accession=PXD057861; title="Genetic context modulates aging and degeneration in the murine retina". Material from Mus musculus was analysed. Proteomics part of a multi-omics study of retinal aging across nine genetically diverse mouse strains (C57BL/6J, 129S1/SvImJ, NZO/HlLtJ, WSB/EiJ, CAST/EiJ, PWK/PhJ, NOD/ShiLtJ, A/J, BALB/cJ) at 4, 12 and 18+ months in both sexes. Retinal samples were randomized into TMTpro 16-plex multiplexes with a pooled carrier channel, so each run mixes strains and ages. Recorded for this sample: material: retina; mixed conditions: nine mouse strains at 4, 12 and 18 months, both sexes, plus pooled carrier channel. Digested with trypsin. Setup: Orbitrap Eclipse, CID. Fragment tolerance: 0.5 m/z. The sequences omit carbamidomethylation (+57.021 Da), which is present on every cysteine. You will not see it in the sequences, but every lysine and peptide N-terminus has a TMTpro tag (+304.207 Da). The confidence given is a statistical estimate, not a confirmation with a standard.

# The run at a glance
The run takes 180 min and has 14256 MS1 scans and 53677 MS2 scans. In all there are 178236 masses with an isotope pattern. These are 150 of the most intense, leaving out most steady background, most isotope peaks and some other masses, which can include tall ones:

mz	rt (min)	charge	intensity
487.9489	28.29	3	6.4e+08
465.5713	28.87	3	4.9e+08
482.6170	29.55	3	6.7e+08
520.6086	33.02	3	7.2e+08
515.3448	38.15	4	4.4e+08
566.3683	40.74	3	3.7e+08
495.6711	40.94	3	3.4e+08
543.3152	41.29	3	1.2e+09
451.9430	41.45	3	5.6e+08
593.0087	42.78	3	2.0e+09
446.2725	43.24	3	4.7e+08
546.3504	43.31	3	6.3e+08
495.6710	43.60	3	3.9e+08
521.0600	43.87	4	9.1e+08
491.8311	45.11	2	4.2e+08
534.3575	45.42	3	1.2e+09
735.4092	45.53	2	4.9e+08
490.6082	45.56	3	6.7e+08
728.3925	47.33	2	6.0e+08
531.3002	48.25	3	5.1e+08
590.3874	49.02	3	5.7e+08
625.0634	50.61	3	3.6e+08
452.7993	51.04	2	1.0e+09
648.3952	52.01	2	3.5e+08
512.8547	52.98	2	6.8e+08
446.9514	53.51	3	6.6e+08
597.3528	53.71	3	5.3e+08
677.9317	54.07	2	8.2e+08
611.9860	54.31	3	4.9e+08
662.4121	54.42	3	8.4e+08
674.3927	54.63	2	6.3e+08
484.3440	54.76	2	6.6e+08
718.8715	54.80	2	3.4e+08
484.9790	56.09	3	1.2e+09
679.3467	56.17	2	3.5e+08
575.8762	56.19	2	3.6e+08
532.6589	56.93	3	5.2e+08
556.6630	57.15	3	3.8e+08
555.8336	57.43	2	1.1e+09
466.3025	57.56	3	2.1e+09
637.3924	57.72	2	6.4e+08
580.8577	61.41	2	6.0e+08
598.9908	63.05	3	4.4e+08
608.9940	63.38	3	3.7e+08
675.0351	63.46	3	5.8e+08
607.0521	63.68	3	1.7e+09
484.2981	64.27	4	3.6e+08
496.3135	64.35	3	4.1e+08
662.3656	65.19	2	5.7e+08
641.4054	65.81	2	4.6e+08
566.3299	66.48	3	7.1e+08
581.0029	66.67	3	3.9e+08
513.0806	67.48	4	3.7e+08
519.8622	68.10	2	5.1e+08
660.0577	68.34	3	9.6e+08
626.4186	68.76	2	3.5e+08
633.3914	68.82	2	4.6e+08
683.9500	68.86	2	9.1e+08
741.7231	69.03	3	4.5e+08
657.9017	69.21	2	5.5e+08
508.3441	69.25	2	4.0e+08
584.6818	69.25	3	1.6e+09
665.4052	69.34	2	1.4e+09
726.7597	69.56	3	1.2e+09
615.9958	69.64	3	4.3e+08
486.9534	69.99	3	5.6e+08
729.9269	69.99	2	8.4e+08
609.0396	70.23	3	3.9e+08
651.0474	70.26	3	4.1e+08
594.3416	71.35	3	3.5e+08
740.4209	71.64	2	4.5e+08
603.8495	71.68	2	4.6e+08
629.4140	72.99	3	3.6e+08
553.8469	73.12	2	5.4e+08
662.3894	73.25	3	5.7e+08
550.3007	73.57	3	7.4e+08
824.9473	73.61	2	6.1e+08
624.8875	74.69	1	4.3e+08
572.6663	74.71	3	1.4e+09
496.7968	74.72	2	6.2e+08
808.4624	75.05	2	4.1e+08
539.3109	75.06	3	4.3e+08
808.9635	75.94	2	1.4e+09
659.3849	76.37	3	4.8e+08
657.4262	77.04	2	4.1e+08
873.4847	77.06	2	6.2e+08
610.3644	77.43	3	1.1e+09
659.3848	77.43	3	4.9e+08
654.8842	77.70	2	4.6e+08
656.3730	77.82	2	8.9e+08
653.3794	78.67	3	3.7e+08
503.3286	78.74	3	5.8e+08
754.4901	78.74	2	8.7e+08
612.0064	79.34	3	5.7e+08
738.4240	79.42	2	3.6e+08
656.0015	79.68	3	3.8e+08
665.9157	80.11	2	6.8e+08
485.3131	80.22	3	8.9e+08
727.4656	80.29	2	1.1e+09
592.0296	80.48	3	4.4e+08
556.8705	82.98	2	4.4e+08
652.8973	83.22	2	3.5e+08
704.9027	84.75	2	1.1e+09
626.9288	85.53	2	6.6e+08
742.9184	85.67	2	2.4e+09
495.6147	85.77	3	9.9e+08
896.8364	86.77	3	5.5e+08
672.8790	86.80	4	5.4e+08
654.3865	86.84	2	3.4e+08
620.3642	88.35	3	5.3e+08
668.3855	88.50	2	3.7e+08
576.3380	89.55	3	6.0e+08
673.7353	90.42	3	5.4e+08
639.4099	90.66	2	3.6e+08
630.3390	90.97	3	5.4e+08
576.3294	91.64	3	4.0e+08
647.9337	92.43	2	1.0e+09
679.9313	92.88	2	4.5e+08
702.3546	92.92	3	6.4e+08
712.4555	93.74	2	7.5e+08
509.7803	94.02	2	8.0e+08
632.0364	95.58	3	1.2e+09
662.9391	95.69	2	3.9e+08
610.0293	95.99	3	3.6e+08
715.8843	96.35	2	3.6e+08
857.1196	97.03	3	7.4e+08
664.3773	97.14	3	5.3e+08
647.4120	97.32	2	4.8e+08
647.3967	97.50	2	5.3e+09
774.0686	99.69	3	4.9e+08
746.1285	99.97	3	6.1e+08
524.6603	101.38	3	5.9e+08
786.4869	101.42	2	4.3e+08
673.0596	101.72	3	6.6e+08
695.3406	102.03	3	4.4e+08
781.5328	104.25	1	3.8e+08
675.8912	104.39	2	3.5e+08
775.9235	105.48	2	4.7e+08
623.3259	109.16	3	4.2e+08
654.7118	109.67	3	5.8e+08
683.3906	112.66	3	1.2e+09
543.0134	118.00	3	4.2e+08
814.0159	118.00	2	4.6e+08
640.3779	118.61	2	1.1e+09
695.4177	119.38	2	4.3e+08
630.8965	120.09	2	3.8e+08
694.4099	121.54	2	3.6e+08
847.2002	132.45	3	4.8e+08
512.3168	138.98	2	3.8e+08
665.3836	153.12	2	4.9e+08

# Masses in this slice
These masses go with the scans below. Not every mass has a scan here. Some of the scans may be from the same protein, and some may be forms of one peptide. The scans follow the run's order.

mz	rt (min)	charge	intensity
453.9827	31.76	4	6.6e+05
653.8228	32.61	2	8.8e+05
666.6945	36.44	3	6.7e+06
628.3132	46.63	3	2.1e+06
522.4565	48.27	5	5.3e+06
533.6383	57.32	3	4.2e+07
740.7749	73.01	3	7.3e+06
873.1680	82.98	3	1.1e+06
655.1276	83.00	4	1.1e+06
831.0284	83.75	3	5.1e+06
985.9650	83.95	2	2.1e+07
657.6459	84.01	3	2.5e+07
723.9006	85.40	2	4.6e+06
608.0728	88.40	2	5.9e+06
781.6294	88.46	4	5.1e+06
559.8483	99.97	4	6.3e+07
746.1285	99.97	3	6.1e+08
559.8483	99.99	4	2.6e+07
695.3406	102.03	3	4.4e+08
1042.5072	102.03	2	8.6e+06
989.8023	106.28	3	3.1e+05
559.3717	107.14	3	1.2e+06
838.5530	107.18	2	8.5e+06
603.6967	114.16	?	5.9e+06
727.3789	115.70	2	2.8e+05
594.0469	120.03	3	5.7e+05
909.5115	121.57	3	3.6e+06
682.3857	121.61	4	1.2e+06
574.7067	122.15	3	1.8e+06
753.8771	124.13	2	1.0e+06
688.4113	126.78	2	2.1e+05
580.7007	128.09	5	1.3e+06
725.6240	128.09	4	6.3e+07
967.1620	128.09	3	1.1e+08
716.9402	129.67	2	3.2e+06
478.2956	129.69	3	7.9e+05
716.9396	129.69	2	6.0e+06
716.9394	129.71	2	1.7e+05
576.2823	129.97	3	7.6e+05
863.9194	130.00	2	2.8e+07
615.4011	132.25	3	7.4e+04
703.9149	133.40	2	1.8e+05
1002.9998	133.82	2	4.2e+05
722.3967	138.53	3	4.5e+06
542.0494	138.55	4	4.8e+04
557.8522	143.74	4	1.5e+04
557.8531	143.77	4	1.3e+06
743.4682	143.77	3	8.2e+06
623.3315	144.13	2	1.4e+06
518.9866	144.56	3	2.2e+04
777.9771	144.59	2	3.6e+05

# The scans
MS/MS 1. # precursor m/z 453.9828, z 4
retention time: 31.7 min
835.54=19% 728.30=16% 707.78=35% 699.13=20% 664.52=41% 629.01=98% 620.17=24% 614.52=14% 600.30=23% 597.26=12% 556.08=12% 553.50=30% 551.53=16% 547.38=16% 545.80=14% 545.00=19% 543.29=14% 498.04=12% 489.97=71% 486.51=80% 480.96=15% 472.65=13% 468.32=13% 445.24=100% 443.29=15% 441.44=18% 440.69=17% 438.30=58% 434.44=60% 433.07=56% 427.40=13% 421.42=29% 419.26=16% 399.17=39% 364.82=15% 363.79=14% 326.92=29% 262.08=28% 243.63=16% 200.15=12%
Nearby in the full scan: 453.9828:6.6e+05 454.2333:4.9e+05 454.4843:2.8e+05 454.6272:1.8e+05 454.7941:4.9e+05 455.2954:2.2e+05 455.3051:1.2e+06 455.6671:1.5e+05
Putative peptide: EWSQHINGASHSR
Probability correct: 99%
Not ruled out: none
From: Matrin-3 (Matr3, Q8K310)
Peak assignments:
b8(2+)	629.01
y4	486.51
y9(2+)	489.97
b1	434.44
b9(2+)	664.52
y3	399.17
b10(2+)	707.78
y8(2+)	421.42
y2	262.08
b7(2+)	600.30
b10-18(2+)	699.13
b4	835.54
y7	728.30
y4(2+) or y7(3+)	243.63
y7(2+)	364.82
y6	614.52
b6(2+)	543.29
y4-18	468.32
y11(2+) or y6-17	597.26

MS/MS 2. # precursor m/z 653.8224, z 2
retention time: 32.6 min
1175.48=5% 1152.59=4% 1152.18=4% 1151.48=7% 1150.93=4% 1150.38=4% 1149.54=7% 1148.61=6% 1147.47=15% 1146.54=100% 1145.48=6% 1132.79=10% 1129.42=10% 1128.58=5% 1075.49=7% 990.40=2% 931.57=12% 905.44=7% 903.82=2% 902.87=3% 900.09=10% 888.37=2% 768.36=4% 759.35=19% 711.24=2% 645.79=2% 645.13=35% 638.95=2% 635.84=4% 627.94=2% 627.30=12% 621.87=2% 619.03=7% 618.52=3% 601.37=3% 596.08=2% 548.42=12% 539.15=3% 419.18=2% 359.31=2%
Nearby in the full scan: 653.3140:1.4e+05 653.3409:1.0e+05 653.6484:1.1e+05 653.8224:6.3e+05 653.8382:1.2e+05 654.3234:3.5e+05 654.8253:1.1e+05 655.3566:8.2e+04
Putative peptide: NEYGYSNR
Probability correct: 99%
Not ruled out: none
From: Glyceraldehyde-3-phosphate dehydrogenase (Gapdh, P16858) (or a close relative)
Peak assignments:
parent-18(2+)	645.13
y6	759.35
b2	548.42
b5	931.57
b7	1132.79
b4	768.36
b1	419.18
y3-17	359.31
y7	888.37

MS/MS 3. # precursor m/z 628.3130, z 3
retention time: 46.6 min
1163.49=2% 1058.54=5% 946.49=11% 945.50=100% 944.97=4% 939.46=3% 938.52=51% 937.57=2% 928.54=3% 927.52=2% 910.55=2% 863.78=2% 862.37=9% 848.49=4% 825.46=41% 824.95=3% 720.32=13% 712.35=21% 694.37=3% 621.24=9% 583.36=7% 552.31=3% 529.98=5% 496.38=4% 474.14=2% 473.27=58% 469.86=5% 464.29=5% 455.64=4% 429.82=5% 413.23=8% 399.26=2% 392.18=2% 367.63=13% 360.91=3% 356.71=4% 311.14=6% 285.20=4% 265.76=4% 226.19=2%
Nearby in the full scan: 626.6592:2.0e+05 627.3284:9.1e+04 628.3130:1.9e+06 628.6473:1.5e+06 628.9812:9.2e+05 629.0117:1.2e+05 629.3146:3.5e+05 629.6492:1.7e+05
Putative peptide: SCCLIPQHSGTYR
Probability correct: 99%
Not ruled out: none
From: Gamma-crystallin B (Crygb, P04344)
Peak assignments:
y8	945.50
y8(2+)	473.27
b5	938.52
b4	825.46
b3	712.35
y6	720.32
y8 M+1	946.49
b4(2+)	413.23
y5	583.36
y9	1058.54
y9(2+)	529.98
y8-18(2+)	464.29
y7	848.49
y4	496.38
b5 M+1	939.46
y6(2+)	360.91
b2	552.31
y8-17	928.54
a5	910.55
b1	392.18
b7	1163.49
y8-18	927.52

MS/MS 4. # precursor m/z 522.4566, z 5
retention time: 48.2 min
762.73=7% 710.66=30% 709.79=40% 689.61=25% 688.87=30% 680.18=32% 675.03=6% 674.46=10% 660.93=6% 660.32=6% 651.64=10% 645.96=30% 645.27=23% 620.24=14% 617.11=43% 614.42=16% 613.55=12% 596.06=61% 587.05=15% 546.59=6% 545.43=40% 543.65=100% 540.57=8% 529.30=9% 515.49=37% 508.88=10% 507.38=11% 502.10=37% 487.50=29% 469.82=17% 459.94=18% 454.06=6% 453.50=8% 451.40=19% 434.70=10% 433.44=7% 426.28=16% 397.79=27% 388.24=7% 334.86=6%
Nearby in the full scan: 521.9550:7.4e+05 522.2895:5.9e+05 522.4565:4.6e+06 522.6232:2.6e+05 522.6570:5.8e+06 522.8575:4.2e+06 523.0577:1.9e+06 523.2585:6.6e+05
Putative peptide: CRDDSFFGETSHNYHK
Probability correct: 99%
Not ruled out: none
From: Matrin-3 (Matr3, Q8K310)
Peak assignments:
b6(2+)	543.65
y7(2+)	596.06
b7(2+)	617.11
b9(2+)	709.79
y6(2+)	545.43
y9(2+)	688.87
b8(2+)	645.27
y1	451.40
b5(2+)	469.82
b4(2+)	426.28
b13(3+)	620.24
b14(3+)	674.46
y10(3+)	508.88
y10(2+)	762.73
y8(2+)	660.32

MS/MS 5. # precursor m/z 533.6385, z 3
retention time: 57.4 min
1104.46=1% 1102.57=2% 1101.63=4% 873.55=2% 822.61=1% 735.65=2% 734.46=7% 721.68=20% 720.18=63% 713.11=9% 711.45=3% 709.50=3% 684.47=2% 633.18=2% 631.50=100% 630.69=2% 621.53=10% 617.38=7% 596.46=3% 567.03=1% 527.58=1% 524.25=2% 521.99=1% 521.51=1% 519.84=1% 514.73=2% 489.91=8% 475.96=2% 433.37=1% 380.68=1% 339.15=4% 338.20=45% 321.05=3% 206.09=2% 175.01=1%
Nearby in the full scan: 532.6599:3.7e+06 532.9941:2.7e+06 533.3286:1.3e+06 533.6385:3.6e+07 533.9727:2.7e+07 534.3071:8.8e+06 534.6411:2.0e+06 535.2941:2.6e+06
Putative peptide: QYLLRPGEYR
Probability correct: 99%
Not ruled out: none
From: Gamma-crystallin B (Crygb, P04344) (or a close relative)
Peak assignments:
b8(2+)	631.50
y2	338.20
y5	621.53
b9(2+)	713.11
b5(2+)	489.91
b3	709.50
b2	596.46

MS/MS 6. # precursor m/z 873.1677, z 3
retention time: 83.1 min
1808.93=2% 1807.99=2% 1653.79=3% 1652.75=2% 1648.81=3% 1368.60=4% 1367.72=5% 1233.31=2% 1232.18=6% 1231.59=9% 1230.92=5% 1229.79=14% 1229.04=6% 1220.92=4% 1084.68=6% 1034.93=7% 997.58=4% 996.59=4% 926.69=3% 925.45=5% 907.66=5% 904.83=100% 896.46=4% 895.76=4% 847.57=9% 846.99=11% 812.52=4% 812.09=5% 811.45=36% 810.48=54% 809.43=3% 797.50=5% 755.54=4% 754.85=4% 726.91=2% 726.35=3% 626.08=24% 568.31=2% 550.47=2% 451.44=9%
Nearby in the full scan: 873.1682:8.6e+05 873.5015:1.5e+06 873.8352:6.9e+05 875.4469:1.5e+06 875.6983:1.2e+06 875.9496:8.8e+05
Putative peptide: GLKPMDSNGLADPYVK
Probability correct: 99%
Not ruled out: none
From: Rabphilin-3A (Rph3a, P47708)
Peak assignments:
b12(2+)	904.83
y4	810.48
b6(2+)	626.08
b11(2+)	846.99
y1	451.44
y5	925.45
b3	907.66
y10	1367.72
y6	996.59
y10 M+1	1368.60
b9(2+)	754.85
b8(2+)	726.35
b5(2+)	568.31
b12 M+1	1808.93
b12	1807.99
y2	550.47

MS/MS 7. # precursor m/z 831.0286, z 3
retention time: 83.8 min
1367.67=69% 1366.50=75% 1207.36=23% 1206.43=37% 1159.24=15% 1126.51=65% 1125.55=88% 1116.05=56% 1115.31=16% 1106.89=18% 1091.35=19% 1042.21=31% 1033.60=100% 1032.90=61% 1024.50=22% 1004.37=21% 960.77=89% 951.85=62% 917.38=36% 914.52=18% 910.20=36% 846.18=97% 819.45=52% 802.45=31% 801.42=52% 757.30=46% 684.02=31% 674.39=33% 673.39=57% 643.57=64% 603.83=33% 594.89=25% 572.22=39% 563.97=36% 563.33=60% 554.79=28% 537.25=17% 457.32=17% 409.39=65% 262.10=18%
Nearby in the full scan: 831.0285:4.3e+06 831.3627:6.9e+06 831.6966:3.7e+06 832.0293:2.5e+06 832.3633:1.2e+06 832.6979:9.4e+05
Putative peptide: CYECSSDCPNLQTYFSR
Probability correct: 99%
Not ruled out: none
From: Gamma-crystallin B (Crygb, P04344) (or a close relative)
Peak assignments:
b11(2+)	846.18
b13(2+)	960.77
y9	1125.55
b8	1366.50
b8 M+1	1367.67
y9 M+1	1126.51
y3	409.39
y10(2+)	643.57
b14-18(2+)	1032.90
y9(2+)	563.33
y5	673.39
y6	801.42
b3	757.30
y4	572.22
b7	1206.43
b4	917.38
b12(2+)	910.20
y5 M+1	674.39
b14(2+)	1042.21
b8(2+)	684.02
y6 M+1	802.45
b7 M+1	1207.36
b5	1004.37
b6	1091.35
b15-18(2+) or b15-17(2+)	1106.89
y2	262.10
y7	914.52
b15(2+)	1115.31
b16(2+)	1159.24

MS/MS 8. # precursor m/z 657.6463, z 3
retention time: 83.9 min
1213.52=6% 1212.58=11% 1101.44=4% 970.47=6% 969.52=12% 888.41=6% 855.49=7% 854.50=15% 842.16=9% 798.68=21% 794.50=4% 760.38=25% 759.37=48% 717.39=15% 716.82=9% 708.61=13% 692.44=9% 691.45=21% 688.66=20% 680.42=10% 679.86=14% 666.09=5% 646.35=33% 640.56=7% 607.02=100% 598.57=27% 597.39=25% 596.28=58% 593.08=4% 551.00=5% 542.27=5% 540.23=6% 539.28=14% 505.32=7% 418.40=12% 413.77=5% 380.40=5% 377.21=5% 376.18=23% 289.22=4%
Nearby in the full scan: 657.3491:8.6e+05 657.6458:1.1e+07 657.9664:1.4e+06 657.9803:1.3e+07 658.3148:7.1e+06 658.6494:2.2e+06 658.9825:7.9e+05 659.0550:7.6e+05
Compared with scan 2, the neutral mass is about 664.29 Da heavier. The peaks in common include scan 2's y6 and y7. Moved by the same mass: scan 2's b2 to 1212.58 (b7 here).
Putative peptide: ISWYDNEYGYSNR
Probability correct: 99%
Not ruled out: none
From: Glyceraldehyde-3-phosphate dehydrogenase (Gapdh, P16858)
Peak assignments:
b7(2+)	607.02
y5	596.28
y6	759.37
y5 M+1	597.39
y6 M+1	760.38
y3	376.18
b10(2+)	798.68
b3	691.45
b8(2+)	688.66
b4	854.50
y4	539.28
b1	418.40
b5	969.52
b7	1212.58
b9(2+)	716.82
b3 M+1	692.44
b11(2+)	842.16
b4 M+1	855.49
b2	505.32
y4 M+1	540.23
y7	888.41
b7 M+1	1213.52
b5 M+1	970.47
y6(2+)	380.40
y3 M+1	377.21
b6(2+)	542.27
y2	289.22

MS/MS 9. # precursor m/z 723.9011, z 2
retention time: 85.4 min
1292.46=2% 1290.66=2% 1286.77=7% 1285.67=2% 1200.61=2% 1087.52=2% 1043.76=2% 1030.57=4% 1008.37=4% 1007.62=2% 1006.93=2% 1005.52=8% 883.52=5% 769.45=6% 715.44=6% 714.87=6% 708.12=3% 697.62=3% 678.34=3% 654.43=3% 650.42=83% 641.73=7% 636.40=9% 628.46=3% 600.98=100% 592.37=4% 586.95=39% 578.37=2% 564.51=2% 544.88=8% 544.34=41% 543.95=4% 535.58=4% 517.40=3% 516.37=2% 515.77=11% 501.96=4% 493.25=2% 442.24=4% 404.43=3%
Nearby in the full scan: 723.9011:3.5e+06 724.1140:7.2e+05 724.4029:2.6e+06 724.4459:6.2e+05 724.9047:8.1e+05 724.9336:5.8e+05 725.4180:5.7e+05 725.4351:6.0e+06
Putative peptide: VIHDNFGIVE
Probability correct: 99%
Not ruled out: none
From: Glyceraldehyde-3-phosphate dehydrogenase (Gapdh, P16858)
Peak assignments:
b8(2+)	600.98
b9(2+)	650.42
b7(2+)	544.34
b6(2+)	515.77
b3-18	636.40
parent-18(2+)	714.87
b4	769.45
b5	883.52
b5(2+)	442.24
b6	1030.57
b2	517.40
b1	404.43
b3	654.43
y6	678.34
b8	1200.61
b7	1087.52

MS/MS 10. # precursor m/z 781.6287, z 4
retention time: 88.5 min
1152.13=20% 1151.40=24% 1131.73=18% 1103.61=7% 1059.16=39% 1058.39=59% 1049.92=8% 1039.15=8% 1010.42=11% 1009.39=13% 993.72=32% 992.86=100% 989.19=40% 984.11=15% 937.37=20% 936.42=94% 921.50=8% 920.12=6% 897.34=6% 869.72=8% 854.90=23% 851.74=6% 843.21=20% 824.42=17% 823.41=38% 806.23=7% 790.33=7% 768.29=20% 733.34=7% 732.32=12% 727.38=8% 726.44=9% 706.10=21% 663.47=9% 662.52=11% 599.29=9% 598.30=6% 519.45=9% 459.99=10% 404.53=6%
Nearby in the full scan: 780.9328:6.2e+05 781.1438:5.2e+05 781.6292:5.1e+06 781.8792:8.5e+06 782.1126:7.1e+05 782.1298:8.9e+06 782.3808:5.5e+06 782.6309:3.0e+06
Putative peptide: VDSGCWMLYERPNYQGHQYFLR
Probability correct: 99%
Not ruled out: none
From: Gamma-crystallin B (Crygb, P04344) (or a close relative)
Peak assignments:
y15(2+)	992.86
y14(2+)	936.42
y16(2+)	1058.39
b5	823.41
y17(2+)	1151.40
y13(2+)	854.90
y16(3+)	706.10
b5 M+1	824.42
b6	1009.39
y5	726.44
b2	519.45
y12(2+)	790.33
y4	598.30
b11(2+)	851.74
b1	404.53
b19(3+)	897.34

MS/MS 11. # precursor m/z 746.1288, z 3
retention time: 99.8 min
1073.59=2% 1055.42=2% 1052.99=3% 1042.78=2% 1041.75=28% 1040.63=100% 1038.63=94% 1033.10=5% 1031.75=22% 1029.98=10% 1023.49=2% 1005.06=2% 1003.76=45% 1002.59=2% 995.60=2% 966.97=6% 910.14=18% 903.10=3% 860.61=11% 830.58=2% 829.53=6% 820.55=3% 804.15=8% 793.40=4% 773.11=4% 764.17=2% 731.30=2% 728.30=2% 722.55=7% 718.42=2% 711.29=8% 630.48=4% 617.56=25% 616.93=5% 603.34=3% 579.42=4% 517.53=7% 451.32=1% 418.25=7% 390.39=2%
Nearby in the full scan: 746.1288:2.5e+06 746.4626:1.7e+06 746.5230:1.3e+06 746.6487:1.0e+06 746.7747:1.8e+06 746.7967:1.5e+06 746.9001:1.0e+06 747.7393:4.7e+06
Putative peptide: LVINGKPITIFQER
Probability correct: 99%
Not ruled out: none
From: Glyceraldehyde-3-phosphate dehydrogenase (Gapdh, P16858)
Peak assignments:
y8	1003.76
b6(2+)	617.56
b13(2+)	1031.75
y13(2+)	910.14
y12(2+)	860.61
y11(2+)	804.15
b1	418.25
b2	517.53
b8(2+)	722.55
b10(2+)	829.53
b3	630.48
y6	793.40
y4	579.42
b9(2+)	773.11
b11(2+)	903.10
b9-18(2+)	764.17
y9(2+)	718.42

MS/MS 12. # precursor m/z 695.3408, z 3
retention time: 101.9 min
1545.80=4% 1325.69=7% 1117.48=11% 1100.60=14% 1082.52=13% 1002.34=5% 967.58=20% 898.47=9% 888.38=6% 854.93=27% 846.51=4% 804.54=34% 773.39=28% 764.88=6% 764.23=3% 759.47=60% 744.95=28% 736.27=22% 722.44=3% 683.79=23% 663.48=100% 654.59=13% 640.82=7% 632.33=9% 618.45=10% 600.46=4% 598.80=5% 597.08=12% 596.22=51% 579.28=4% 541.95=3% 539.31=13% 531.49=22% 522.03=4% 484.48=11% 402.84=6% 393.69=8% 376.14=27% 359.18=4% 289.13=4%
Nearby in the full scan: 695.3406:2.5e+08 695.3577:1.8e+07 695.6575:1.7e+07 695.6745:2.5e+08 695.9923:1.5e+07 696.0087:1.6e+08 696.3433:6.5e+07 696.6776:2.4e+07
Against scan 8, this peptide measures about 113.08 Da heavier. Recurring here: scan 8's y2, y3, y4, y5, y6 and y7. Moved by the same mass: that scan's b1 to 531.49 (b2 here), b2 to 618.45 (b3 here), b3 to 804.54 (b4 here), b4 to 967.58 (b5 here), b5 to 1082.52 (b6 here).
Putative peptide: LISWYDNEYGYSNR
Probability correct: 99%
Not ruled out: none
From: Glyceraldehyde-3-phosphate dehydrogenase (Gapdh, P16858)
Peak assignments:
b8(2+)	663.48
y6	759.47
y5	596.22
b4	804.54
b9(2+)	744.95
b10(2+)	773.39
b11(2+)	854.93
y3	376.14
b2	531.49
b5	967.58
y4	539.31
b6	1082.52
b8-18(2+)	654.59
y5 M+1	597.08
b5(2+)	484.48
y9	1117.48
b3	618.45
b12(2+)	898.47
b8	1325.69
y10(2+)	640.82
y7	888.38
b4(2+)	402.84
b7(2+)	598.80
y8	1002.34
y3-17	359.18
y5-17	579.28
b3-18	600.46
b10	1545.80
y2	289.13
b6(2+)	541.95

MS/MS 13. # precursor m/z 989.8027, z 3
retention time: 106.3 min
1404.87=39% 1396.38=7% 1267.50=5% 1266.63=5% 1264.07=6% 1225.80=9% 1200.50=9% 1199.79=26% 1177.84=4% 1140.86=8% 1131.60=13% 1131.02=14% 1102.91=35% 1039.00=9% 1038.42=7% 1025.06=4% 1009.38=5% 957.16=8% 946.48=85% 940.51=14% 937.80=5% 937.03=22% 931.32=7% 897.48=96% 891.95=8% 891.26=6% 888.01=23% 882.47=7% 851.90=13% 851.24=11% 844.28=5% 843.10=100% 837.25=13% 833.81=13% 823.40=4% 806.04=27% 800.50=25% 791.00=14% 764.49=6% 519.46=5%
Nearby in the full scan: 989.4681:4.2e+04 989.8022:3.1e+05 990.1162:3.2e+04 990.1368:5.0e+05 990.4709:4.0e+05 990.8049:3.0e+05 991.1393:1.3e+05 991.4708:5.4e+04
Relative to scan 10, this peptide measures about 156.10 Da lighter. The peaks in common include that scan's b2, b5, b6, b11(2+) and b19(3+).
Putative peptide: VDSGCWMLYERPNYQGHQYFL
Probability correct: 99%
Not ruled out: none
From: Gamma-crystallin B (Crygb, P04344) (or a close relative)
Peak assignments:
b18(3+) or b11-17(2+)	843.10
b19(3+)	897.48
b20(3+)	946.48
b15(2+)	1102.91
b17(2+)	1199.79
b16(2+)	1131.02
b11(2+)	851.90
b13(2+)	957.16
b6	1009.38
y10	1266.63
b2	519.46
b5	823.40

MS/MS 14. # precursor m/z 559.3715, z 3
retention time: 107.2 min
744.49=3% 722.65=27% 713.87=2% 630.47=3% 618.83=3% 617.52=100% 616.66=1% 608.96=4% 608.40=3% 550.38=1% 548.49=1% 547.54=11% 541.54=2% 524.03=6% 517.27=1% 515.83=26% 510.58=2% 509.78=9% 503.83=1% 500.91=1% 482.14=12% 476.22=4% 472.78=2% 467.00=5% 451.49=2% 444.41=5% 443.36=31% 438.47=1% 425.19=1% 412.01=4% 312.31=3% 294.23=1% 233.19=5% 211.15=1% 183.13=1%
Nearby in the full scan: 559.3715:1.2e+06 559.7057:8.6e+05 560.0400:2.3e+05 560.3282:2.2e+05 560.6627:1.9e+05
Against scan 11, the neutral mass is about 560.27 Da lighter. Shared peaks include that scan's b3, b6(2+) and b8(2+). Moved by the same mass, divided by the ion's charge: scan 11's y6 to 233.19 (y2 here), y8 to 443.36 (y4 here), y11(2+) to 524.03 (y7(2+) here).
Putative peptide: LVINGKPITI
Probability correct: 99%
Not ruled out: none
From: Glyceraldehyde-3-phosphate dehydrogenase (Gapdh, P16858)
Peak assignments:
b6(2+)	617.52
y4	443.36
b8(2+)	722.65
y7(2+)	524.03
y2	233.19
y4 M+1	444.41
y6(2+)	467.00
b3	630.47
b6-18(2+)	608.40
b4	744.49

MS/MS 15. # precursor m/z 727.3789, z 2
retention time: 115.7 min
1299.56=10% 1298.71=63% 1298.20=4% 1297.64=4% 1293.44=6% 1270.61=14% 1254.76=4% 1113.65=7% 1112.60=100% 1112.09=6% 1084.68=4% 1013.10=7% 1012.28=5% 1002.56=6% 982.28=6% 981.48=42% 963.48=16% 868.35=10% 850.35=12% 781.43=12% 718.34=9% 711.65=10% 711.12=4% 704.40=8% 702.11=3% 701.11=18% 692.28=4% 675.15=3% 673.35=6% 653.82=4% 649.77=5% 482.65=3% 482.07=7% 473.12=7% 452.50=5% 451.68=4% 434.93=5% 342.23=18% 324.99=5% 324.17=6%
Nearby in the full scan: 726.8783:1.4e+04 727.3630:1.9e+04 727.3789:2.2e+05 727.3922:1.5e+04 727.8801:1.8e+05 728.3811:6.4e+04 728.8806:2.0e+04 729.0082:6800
Putative peptide: FLSESLMWH
Probability correct: 99%
Not ruled out: none
From: Nck-associated protein 1 (Nckap1, P28660)
Peak assignments:
b7	1112.60
b8	1298.71
b6	981.48
y2	342.23
b6-18	963.48
a8	1270.61
b4	781.43
b5-18	850.35
b5	868.35
b8 M+1	1299.56
parent-18(2+)	718.34
y3	473.12
b7 M+1	1113.65
y8	1002.56
y2-18	324.17
y5	673.35
b1	452.50
a7	1084.68

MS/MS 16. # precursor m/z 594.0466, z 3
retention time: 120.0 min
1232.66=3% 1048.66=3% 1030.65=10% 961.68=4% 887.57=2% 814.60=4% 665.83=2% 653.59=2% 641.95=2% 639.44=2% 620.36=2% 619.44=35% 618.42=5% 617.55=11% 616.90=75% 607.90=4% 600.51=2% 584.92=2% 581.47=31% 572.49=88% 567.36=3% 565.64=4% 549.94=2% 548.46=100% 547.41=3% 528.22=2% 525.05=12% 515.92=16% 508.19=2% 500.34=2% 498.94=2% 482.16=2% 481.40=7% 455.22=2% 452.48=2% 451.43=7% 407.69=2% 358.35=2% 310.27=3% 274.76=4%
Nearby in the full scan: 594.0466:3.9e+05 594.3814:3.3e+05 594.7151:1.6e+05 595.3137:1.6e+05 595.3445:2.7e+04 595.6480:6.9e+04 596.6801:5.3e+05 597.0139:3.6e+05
Putative peptide: LLSPVFSIAPK
Probability correct: 99%
Not ruled out: none
From: MAM domain-containing glycosylphosphatidylinositol anchor protein 2 (Mdga2, P60755)
Peak assignments:
y2	548.46
b8-18(2+)	572.49
b9(2+)	616.90
y3	619.44
b8(2+)	581.47
b7-18(2+)	515.92
b7(2+)	525.05
b7-18	1030.65
y1	451.43
b6(2+)	481.40
b9-18(2+)	607.90
b6	961.68
y2(2+)	274.76
b5	814.60
y3(2+)	310.27
b7	1048.66
y1 M+1	452.48
y3 M+1	620.36

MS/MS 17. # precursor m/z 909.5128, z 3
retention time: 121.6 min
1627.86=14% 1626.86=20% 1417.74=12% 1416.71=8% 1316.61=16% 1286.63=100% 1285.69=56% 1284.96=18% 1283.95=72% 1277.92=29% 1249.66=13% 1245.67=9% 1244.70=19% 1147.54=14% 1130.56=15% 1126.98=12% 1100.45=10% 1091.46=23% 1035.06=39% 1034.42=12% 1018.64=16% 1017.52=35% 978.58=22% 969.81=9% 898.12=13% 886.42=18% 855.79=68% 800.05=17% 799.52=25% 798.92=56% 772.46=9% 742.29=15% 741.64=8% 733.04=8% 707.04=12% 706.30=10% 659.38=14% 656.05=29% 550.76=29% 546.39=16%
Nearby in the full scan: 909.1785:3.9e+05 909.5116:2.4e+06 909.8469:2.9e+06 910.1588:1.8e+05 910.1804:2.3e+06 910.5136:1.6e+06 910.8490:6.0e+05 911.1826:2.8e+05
Putative peptide: EKFSPLTANLMNLLAENGR
Probability correct: 99%
Not ruled out: none
From: ATP synthase peripheral stalk subunit OSCP, mitochondrial (Atp5po, Q9DB20)
Peak assignments:
b10(2+)	855.79
b9(2+)	798.92
b13(2+)	1035.06
y9	1017.52
b6(2+)	656.05
b4(2+)	550.76
b14(2+)	1091.46
y15	1626.86
y11	1244.70
y8	886.42
y5	546.39
y9 M+1	1018.64
b8(2+)	742.29
y10	1130.56
y15 M+1	1627.86
y18(2+)	1147.54
y6	659.38
b15(2+)	1126.98
y7	772.46
y11 M+1	1245.67
y13	1416.71

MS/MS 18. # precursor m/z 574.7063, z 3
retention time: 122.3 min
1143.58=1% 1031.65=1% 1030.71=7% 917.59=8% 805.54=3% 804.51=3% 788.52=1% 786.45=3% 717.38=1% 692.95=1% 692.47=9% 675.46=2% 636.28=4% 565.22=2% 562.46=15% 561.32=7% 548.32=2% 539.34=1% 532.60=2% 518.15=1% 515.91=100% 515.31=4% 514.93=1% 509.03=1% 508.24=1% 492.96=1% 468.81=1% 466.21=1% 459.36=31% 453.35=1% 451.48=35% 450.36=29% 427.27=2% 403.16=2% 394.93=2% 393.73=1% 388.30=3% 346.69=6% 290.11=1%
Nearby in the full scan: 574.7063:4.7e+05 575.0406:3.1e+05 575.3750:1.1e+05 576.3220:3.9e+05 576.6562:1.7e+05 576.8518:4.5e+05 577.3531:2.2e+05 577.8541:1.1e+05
Putative peptide: LEVASLLLQK
Probability correct: 98%
Not ruled out: none
From: 480-kDa ankyrinG (Ank3, W6PPR4)
Peak assignments:
b7(2+)	515.91
y1	451.48
b6(2+)	459.36
b6-18(2+)	450.36
y2-17	562.46
y3	692.47
b6	917.59
y2-18	561.32
b7	1030.71
y3(2+)	346.69
b9(2+)	636.28
y4	805.54
b5-18	786.45
b5	804.51
y3-17	675.46
b7 M+1	1031.65

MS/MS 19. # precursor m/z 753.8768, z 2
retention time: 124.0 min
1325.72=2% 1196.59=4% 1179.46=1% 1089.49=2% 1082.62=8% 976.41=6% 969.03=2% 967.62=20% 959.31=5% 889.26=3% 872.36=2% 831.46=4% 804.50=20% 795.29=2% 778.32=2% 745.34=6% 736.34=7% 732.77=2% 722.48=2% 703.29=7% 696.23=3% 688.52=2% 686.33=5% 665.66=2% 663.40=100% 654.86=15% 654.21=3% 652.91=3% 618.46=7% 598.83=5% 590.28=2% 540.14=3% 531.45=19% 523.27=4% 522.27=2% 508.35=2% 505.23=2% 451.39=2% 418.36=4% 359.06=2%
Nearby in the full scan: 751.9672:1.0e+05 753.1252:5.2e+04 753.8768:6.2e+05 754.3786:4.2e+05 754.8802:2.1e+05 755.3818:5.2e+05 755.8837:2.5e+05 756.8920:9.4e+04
Compared with scan 12, this peptide measures about 577.26 Da lighter. Shared peaks include scan 12's b2, b3, b4, b5, b6 and b8. Shifted by that mass: that scan's y9 to 540.14 (y4 here).
Putative peptide: LISWYDNEY
Probability correct: 99%
Not ruled out: none
From: Glyceraldehyde-3-phosphate dehydrogenase (Gapdh, P16858)
Peak assignments:
b5	967.62
b4	804.50
b2	531.45
b6	1082.62
b3	618.46
y5	703.29
y7	976.41
y7-17	959.31
y5-17	686.33
b1	418.36
y4-17	523.27
b7	1196.59
y4	540.14
y6	889.26
y8	1089.49
b8	1325.72
y4-18	522.27
y6-17	872.36

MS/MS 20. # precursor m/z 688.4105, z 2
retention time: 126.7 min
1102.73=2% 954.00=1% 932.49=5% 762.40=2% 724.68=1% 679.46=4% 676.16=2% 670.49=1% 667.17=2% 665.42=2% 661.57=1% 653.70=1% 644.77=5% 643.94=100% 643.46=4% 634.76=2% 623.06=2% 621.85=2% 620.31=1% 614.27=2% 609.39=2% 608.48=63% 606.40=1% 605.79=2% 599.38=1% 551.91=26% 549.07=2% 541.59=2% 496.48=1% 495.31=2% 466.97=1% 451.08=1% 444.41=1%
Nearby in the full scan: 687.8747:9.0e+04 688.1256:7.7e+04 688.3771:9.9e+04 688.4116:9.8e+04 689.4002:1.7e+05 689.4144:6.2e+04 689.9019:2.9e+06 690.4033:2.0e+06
Putative peptide: DLSAAGIGLLAA
Probability correct: 90%
Not ruled out: none
From: Matrin-3 (Matr3, Q8K310)
Peak assignments:
b9(2+)	551.91
b7	932.49
parent-18(2+)	679.46
y7	614.27
b9	1102.73

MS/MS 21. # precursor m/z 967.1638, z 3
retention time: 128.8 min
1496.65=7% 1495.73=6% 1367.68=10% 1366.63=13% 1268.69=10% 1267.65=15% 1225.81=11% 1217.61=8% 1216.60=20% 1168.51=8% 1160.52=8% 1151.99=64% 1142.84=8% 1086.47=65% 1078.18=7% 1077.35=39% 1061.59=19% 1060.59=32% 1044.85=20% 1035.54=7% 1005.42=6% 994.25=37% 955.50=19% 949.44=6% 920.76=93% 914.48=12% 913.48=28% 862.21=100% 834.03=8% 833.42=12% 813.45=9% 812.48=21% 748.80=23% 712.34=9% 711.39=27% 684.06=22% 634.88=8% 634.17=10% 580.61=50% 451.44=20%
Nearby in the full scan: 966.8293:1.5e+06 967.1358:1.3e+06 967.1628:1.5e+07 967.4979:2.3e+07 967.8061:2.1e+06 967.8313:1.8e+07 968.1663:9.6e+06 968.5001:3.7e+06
Putative peptide: WGEAGAEYVVESTGVFTTMEK
Probability correct: 99%
Not ruled out: none
From: Glyceraldehyde-3-phosphate dehydrogenase (Gapdh, P16858)
Peak assignments:
b14-18(2+)	862.21
b15(2+)	920.76
b18-18(2+)	1086.47
b19-18(2+)	1151.99
y2 or y7(2+)	580.61
b16(2+)	994.25
y6	1060.59
y5	913.48
y3	711.39
b11(2+)	748.80
b10(2+)	684.06
y4	812.48
y1	451.44
y8	1216.60
b17(2+)	1044.85
y6 M+1	1061.59
b9	1267.65
b10	1366.63
b13-18(2+)	833.42
y5 M+1	914.48
b9 M+1	1268.69
b10 M+1	1367.68
y4 M+1	813.45
y3 M+1	712.34
y8 M+1	1217.61
b19(2+)	1160.52
b8	1168.51
b17-18(2+)	1035.54
b7	1005.42
b11	1495.73

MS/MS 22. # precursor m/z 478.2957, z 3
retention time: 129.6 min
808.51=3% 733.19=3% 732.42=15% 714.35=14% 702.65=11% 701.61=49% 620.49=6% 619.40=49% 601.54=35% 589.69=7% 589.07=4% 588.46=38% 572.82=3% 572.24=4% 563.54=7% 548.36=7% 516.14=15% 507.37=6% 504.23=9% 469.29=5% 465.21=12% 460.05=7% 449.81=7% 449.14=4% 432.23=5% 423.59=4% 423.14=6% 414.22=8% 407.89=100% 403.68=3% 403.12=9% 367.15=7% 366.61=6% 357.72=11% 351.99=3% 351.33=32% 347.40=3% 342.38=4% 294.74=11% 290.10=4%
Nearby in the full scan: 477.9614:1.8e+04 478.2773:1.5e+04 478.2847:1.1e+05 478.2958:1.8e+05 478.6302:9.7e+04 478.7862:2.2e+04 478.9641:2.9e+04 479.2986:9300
Putative peptide: LVALLDTLDR
Probability correct: 99%
Not ruled out: none
From: Serine/threonine-protein phosphatase 2A activator (Ptpa, P58389)
Peak assignments:
b5(2+)	407.89
b4	701.61
y5	619.40
b3	588.46
b4(2+)	351.33
y6	732.42
b7(2+)	516.14
y6-18	714.35
b6(2+)	465.21
y6-18(2+)	357.72
b3(2+)	294.74
b4 M+1	702.65
y3	403.12
y4	504.23
y5 M+1	620.49
y2	290.10

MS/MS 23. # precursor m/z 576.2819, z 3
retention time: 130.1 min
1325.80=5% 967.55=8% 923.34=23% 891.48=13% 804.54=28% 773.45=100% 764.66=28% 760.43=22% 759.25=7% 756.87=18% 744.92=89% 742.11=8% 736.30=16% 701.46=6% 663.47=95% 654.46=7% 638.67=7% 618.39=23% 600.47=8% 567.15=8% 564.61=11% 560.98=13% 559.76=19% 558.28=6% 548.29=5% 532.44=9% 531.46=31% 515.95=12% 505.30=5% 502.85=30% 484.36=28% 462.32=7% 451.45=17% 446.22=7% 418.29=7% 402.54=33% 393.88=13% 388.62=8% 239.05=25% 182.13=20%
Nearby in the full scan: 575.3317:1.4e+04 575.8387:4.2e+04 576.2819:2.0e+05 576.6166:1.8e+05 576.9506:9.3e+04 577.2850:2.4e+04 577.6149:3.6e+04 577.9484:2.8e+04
Against scan 19, the neutral mass is about 220.08 Da heavier. Shared peaks include that scan's b1, b2, b3, b4, b5 and b8. Moved by the same mass: scan 19's y4 to 760.43 (y6 here), y5 to 923.34 (y7 here).
Putative peptide: LISWYDNEYGY
Probability correct: 99%
Not ruled out: none
From: Glyceraldehyde-3-phosphate dehydrogenase (Gapdh, P16858)
Peak assignments:
b10(2+)	773.45
b8(2+)	663.47
b9(2+)	744.92
y3	402.54
b2	531.46
b5(2+)	484.36
b4	804.54
b10-18(2+)	764.66
y2	239.05
y7	923.34
b3	618.39
y6	760.43
y1	182.13
b2 M+1	532.44
b3-18	600.47
b5	967.55
b1	418.29
b8-18(2+)	654.46
b8	1325.80

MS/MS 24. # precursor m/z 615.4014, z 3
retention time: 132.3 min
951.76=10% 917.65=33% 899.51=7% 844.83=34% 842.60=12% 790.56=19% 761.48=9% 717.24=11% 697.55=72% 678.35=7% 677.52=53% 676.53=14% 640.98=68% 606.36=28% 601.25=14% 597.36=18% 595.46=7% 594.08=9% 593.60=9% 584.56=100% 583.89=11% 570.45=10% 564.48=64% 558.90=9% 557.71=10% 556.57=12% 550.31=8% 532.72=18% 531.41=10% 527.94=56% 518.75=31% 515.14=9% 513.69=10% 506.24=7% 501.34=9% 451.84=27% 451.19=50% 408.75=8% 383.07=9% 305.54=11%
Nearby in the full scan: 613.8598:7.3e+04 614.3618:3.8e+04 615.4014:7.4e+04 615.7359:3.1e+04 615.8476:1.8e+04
Putative peptide: LLADVTHLLLK
Probability correct: 99%
Not ruled out: none
From: Protein zyg-11 homolog B (Zyg11b, Q3UFS0)
Peak assignments:
b8(2+)	584.56
b10(2+)	697.55
b9(2+)	640.98
y2 or y7(2+)	564.48
b7(2+)	527.94
y3	677.52
y1	451.19
b6	917.65
y4	790.56
b2	531.41
y6(2+)	515.14
b5(2+)	408.75
y3 M+1	678.35
b6-18	899.51

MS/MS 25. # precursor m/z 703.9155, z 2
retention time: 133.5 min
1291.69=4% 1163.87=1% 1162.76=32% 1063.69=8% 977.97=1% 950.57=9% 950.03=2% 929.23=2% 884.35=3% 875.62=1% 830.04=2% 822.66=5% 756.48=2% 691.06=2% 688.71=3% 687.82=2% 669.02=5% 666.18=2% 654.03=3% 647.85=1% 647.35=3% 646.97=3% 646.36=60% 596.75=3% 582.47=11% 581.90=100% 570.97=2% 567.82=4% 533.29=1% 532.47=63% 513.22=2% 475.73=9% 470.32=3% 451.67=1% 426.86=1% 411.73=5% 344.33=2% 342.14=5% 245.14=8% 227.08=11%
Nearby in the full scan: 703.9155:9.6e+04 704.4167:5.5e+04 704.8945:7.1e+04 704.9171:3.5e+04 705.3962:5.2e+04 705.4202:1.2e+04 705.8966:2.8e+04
Putative peptide: YQLLQLVEP
Probability correct: 99%
Not ruled out: none
From: Matrin-3 (Matr3, Q8K310)
Peak assignments:
b7	1162.76
y2-18	227.08
b5	950.57
b6	1063.69
y2	245.14
b4	822.66
b8	1291.69
b7 M+1	1163.87

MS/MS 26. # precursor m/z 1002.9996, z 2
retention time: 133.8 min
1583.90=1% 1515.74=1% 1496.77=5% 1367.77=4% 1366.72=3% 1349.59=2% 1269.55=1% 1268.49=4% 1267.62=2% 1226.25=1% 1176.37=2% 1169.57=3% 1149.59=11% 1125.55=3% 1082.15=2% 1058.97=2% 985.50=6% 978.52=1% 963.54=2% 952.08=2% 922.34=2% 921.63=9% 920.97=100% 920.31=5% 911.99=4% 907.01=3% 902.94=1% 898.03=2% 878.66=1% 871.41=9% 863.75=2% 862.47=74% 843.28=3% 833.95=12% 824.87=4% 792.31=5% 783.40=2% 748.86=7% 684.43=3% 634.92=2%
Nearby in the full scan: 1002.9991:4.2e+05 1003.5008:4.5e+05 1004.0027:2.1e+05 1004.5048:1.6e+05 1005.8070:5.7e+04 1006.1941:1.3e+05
Putative peptide: WGEAGAEYVVESTGVF
Probability correct: 60%
Not ruled out: none
From: Glyceraldehyde-3-phosphate dehydrogenase (Gapdh, P16858), if the peptide is right
Peak assignments:
y15-18	1496.77
b10	1366.72
b9	1267.62

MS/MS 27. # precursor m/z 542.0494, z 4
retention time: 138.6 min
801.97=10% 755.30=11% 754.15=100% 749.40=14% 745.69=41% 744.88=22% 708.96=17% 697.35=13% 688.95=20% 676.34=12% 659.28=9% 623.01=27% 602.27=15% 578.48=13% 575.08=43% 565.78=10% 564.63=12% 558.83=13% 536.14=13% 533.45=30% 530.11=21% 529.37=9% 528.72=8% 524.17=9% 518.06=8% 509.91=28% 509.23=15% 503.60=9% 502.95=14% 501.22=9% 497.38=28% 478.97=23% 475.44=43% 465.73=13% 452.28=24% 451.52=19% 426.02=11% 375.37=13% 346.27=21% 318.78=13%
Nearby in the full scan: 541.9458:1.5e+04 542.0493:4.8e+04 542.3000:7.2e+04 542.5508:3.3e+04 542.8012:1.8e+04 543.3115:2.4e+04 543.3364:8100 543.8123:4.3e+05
Relative to scan 17, the neutral mass is about 561.35 Da lighter. Recurring here: that scan's y6. Moved by the same mass, divided by the ion's charge: scan 17's b10(2+) to 575.08 (b8(2+) here), b13(2+) to 754.15 (b11(2+) here).
Putative peptide: FSPLTANLMNLLAENGR
Probability correct: 99%
Not ruled out: none
From: ATP synthase peripheral stalk subunit OSCP, mitochondrial (Atp5po, Q9DB20)
Peak assignments:
b11(2+)	754.15
y4	475.44
b8(2+)	575.08
y11(2+)	623.01
b1	452.28
y3	346.27
y13(2+)	708.96
y9(2+)	509.23
b4	749.40
b10(2+)	697.35
y6	659.28

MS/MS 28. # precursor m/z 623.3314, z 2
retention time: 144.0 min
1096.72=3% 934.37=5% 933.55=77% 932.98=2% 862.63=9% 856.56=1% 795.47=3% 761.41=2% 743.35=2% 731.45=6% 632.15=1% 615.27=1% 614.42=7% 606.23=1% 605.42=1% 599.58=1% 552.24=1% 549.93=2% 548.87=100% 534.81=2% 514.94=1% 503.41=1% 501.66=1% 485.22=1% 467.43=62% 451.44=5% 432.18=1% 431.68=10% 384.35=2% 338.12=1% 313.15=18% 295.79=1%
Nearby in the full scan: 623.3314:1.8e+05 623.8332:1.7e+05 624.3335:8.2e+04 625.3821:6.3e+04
Putative peptide: VVDLMAYM
Probability correct: 99%
Not ruled out: none
From: Glyceraldehyde-3-phosphate dehydrogenase (Gapdh, P16858)
Peak assignments:
b6	933.55
y2	313.15
b5	862.63
parent-18(2+)	614.42
b4	731.45
b6 M+1	934.37
b7	1096.72
y6	743.35
b2	503.41

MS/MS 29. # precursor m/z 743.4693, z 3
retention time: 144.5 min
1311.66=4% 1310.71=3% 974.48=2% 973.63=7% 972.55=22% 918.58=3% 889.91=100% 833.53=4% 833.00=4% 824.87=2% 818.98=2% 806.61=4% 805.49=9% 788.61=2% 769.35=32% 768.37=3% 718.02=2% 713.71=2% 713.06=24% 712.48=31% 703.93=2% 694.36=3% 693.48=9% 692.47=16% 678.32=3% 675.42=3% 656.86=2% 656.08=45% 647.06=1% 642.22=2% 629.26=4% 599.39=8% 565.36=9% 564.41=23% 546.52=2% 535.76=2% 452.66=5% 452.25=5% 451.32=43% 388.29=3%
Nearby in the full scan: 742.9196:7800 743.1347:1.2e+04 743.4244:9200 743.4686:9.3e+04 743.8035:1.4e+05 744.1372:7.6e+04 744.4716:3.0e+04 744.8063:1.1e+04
Putative peptide: ITPENLPQILLQLK
Probability correct: 99%
Not ruled out: none
From: Matrin-3 (Matr3, Q8K310)
Peak assignments:
b13(2+)	889.91
b9(2+)	656.08
y1	451.32
b11(2+)	769.35
b10(2+)	712.48
y2	564.41
b6	972.55
y3	692.47
y2 M+1	565.36
y3 M+1	693.48
y4	805.49
b6 M+1	973.63
y1 M+1	452.25
b12(2+)	833.00
y4 M+1	806.61
y3-17	675.42
y5	918.58
b9	1310.71
y4-17	788.61

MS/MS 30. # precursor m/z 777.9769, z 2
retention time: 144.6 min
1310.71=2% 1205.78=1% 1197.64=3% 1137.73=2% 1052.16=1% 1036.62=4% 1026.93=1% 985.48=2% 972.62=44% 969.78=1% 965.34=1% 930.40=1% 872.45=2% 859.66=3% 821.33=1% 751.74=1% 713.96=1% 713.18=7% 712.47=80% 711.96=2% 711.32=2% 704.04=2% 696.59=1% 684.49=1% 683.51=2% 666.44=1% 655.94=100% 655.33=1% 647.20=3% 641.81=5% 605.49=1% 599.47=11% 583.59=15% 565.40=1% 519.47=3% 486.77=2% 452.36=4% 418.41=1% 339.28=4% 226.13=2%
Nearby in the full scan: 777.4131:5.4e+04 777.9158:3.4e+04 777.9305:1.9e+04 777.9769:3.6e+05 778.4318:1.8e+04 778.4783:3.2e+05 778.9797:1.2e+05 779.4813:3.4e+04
Putative peptide: ITPENLPQILL
Probability correct: 99%
Not ruled out: none
From: Matrin-3 (Matr3, Q8K310)
Peak assignments:
b6	972.62
y5	583.59
b3-17	599.47
y9	1036.62
b8	1197.64
b2	519.47
b5	859.66
y10	1137.73

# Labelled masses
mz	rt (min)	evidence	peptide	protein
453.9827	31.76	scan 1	EWSQHINGASHSR	Matr3
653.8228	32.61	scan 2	NEYGYSNR	Gapdh (or a close relative)
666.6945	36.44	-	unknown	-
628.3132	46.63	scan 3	SCCLIPQHSGTYR	Crygb
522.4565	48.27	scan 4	CRDDSFFGETSHNYHK	Matr3
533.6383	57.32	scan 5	QYLLRPGEYR	Crygb (or a close relative)
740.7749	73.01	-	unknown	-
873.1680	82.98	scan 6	GLKPMDSNGLADPYVK	Rph3a
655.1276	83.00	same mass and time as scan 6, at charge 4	GLKPMDSNGLADPYVK	Rph3a
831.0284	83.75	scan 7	CYECSSDCPNLQTYFSR	Crygb (or a close relative)
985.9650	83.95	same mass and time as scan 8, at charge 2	ISWYDNEYGYSNR	Gapdh
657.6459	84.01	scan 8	ISWYDNEYGYSNR	Gapdh
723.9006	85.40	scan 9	VIHDNFGIVE	Gapdh
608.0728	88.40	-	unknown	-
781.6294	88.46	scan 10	VDSGCWMLYERPNYQGHQYFLR	Crygb (or a close relative)
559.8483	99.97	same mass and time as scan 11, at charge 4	LVINGKPITIFQER	Gapdh
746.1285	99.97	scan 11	LVINGKPITIFQER	Gapdh
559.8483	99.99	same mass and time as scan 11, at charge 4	LVINGKPITIFQER	Gapdh
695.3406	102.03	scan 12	LISWYDNEYGYSNR	Gapdh
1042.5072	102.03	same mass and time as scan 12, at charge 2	LISWYDNEYGYSNR	Gapdh
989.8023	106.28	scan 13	VDSGCWMLYERPNYQGHQYFL	Crygb (or a close relative)
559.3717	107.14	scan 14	LVINGKPITI	Gapdh
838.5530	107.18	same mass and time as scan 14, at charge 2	LVINGKPITI	Gapdh
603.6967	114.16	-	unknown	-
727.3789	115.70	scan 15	FLSESLMWH	Nckap1
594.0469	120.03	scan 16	LLSPVFSIAPK	Mdga2
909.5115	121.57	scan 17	EKFSPLTANLMNLLAENGR	Atp5po
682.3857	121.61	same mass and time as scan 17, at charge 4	EKFSPLTANLMNLLAENGR	Atp5po
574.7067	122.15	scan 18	LEVASLLLQK	Ank3
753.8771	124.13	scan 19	LISWYDNEY	Gapdh
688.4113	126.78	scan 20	DLSAAGIGLLAA	Matr3
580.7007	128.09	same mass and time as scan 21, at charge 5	WGEAGAEYVVESTGVFTTMEK	Gapdh
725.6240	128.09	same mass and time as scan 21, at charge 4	WGEAGAEYVVESTGVFTTMEK	Gapdh
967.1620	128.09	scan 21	WGEAGAEYVVESTGVFTTMEK	Gapdh
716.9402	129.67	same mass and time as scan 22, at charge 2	LVALLDTLDR	Ptpa
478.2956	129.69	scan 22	LVALLDTLDR	Ptpa
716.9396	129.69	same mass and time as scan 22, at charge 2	LVALLDTLDR	Ptpa
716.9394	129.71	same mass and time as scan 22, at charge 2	LVALLDTLDR	Ptpa
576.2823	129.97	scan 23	LISWYDNEYGY	Gapdh
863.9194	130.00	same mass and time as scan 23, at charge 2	LISWYDNEYGY	Gapdh
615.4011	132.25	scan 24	LLADVTHLLLK	Zyg11b
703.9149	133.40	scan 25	YQLLQLVEP	Matr3
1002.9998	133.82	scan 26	WGEAGAEYVVESTGVF (uncertain)	Gapdh, if the peptide is right
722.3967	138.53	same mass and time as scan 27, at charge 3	FSPLTANLMNLLAENGR	Atp5po
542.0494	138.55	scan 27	FSPLTANLMNLLAENGR	Atp5po
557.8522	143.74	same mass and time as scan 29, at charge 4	ITPENLPQILLQLK	Matr3
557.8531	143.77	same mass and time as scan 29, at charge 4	ITPENLPQILLQLK	Matr3
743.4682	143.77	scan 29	ITPENLPQILLQLK	Matr3
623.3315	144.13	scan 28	VVDLMAYM	Gapdh
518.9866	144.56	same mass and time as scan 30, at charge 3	ITPENLPQILL	Matr3
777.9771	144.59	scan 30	ITPENLPQILL	Matr3

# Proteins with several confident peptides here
- Scans 1, 4, 20, 25, 29 and 30: 6 peptides of Matrin-3 (Matr3, Q8K310). These scans cover residues 20-31, 133-146, 230-245, 305-317 and 413-421 of its 846 residues.
- Scans 2, 8, 9, 11, 12, 14, 19, 21, 23 and 28: 10 peptides of Glyceraldehyde-3-phosphate dehydrogenase (Gapdh, P16858). These scans cover residues 65-78, 85-105, 161-170 and 308-329 of its 333 residues. 1 of the peptides could also come from a close relative. Scan 26 may belong here too.
- Scans 3, 5, 7, 10 and 13: 5 peptides of Gamma-crystallin B (Crygb, P04344). These scans cover residues 16-32, 38-59, 78-90 and 144-153 of its 175 residues. 4 of the peptides could also come from a close relative.
- Scans 17 and 27: 2 peptides of ATP synthase peripheral stalk subunit OSCP, mitochondrial (Atp5po, Q9DB20). These scans cover residues 99-117 of its 213 residues.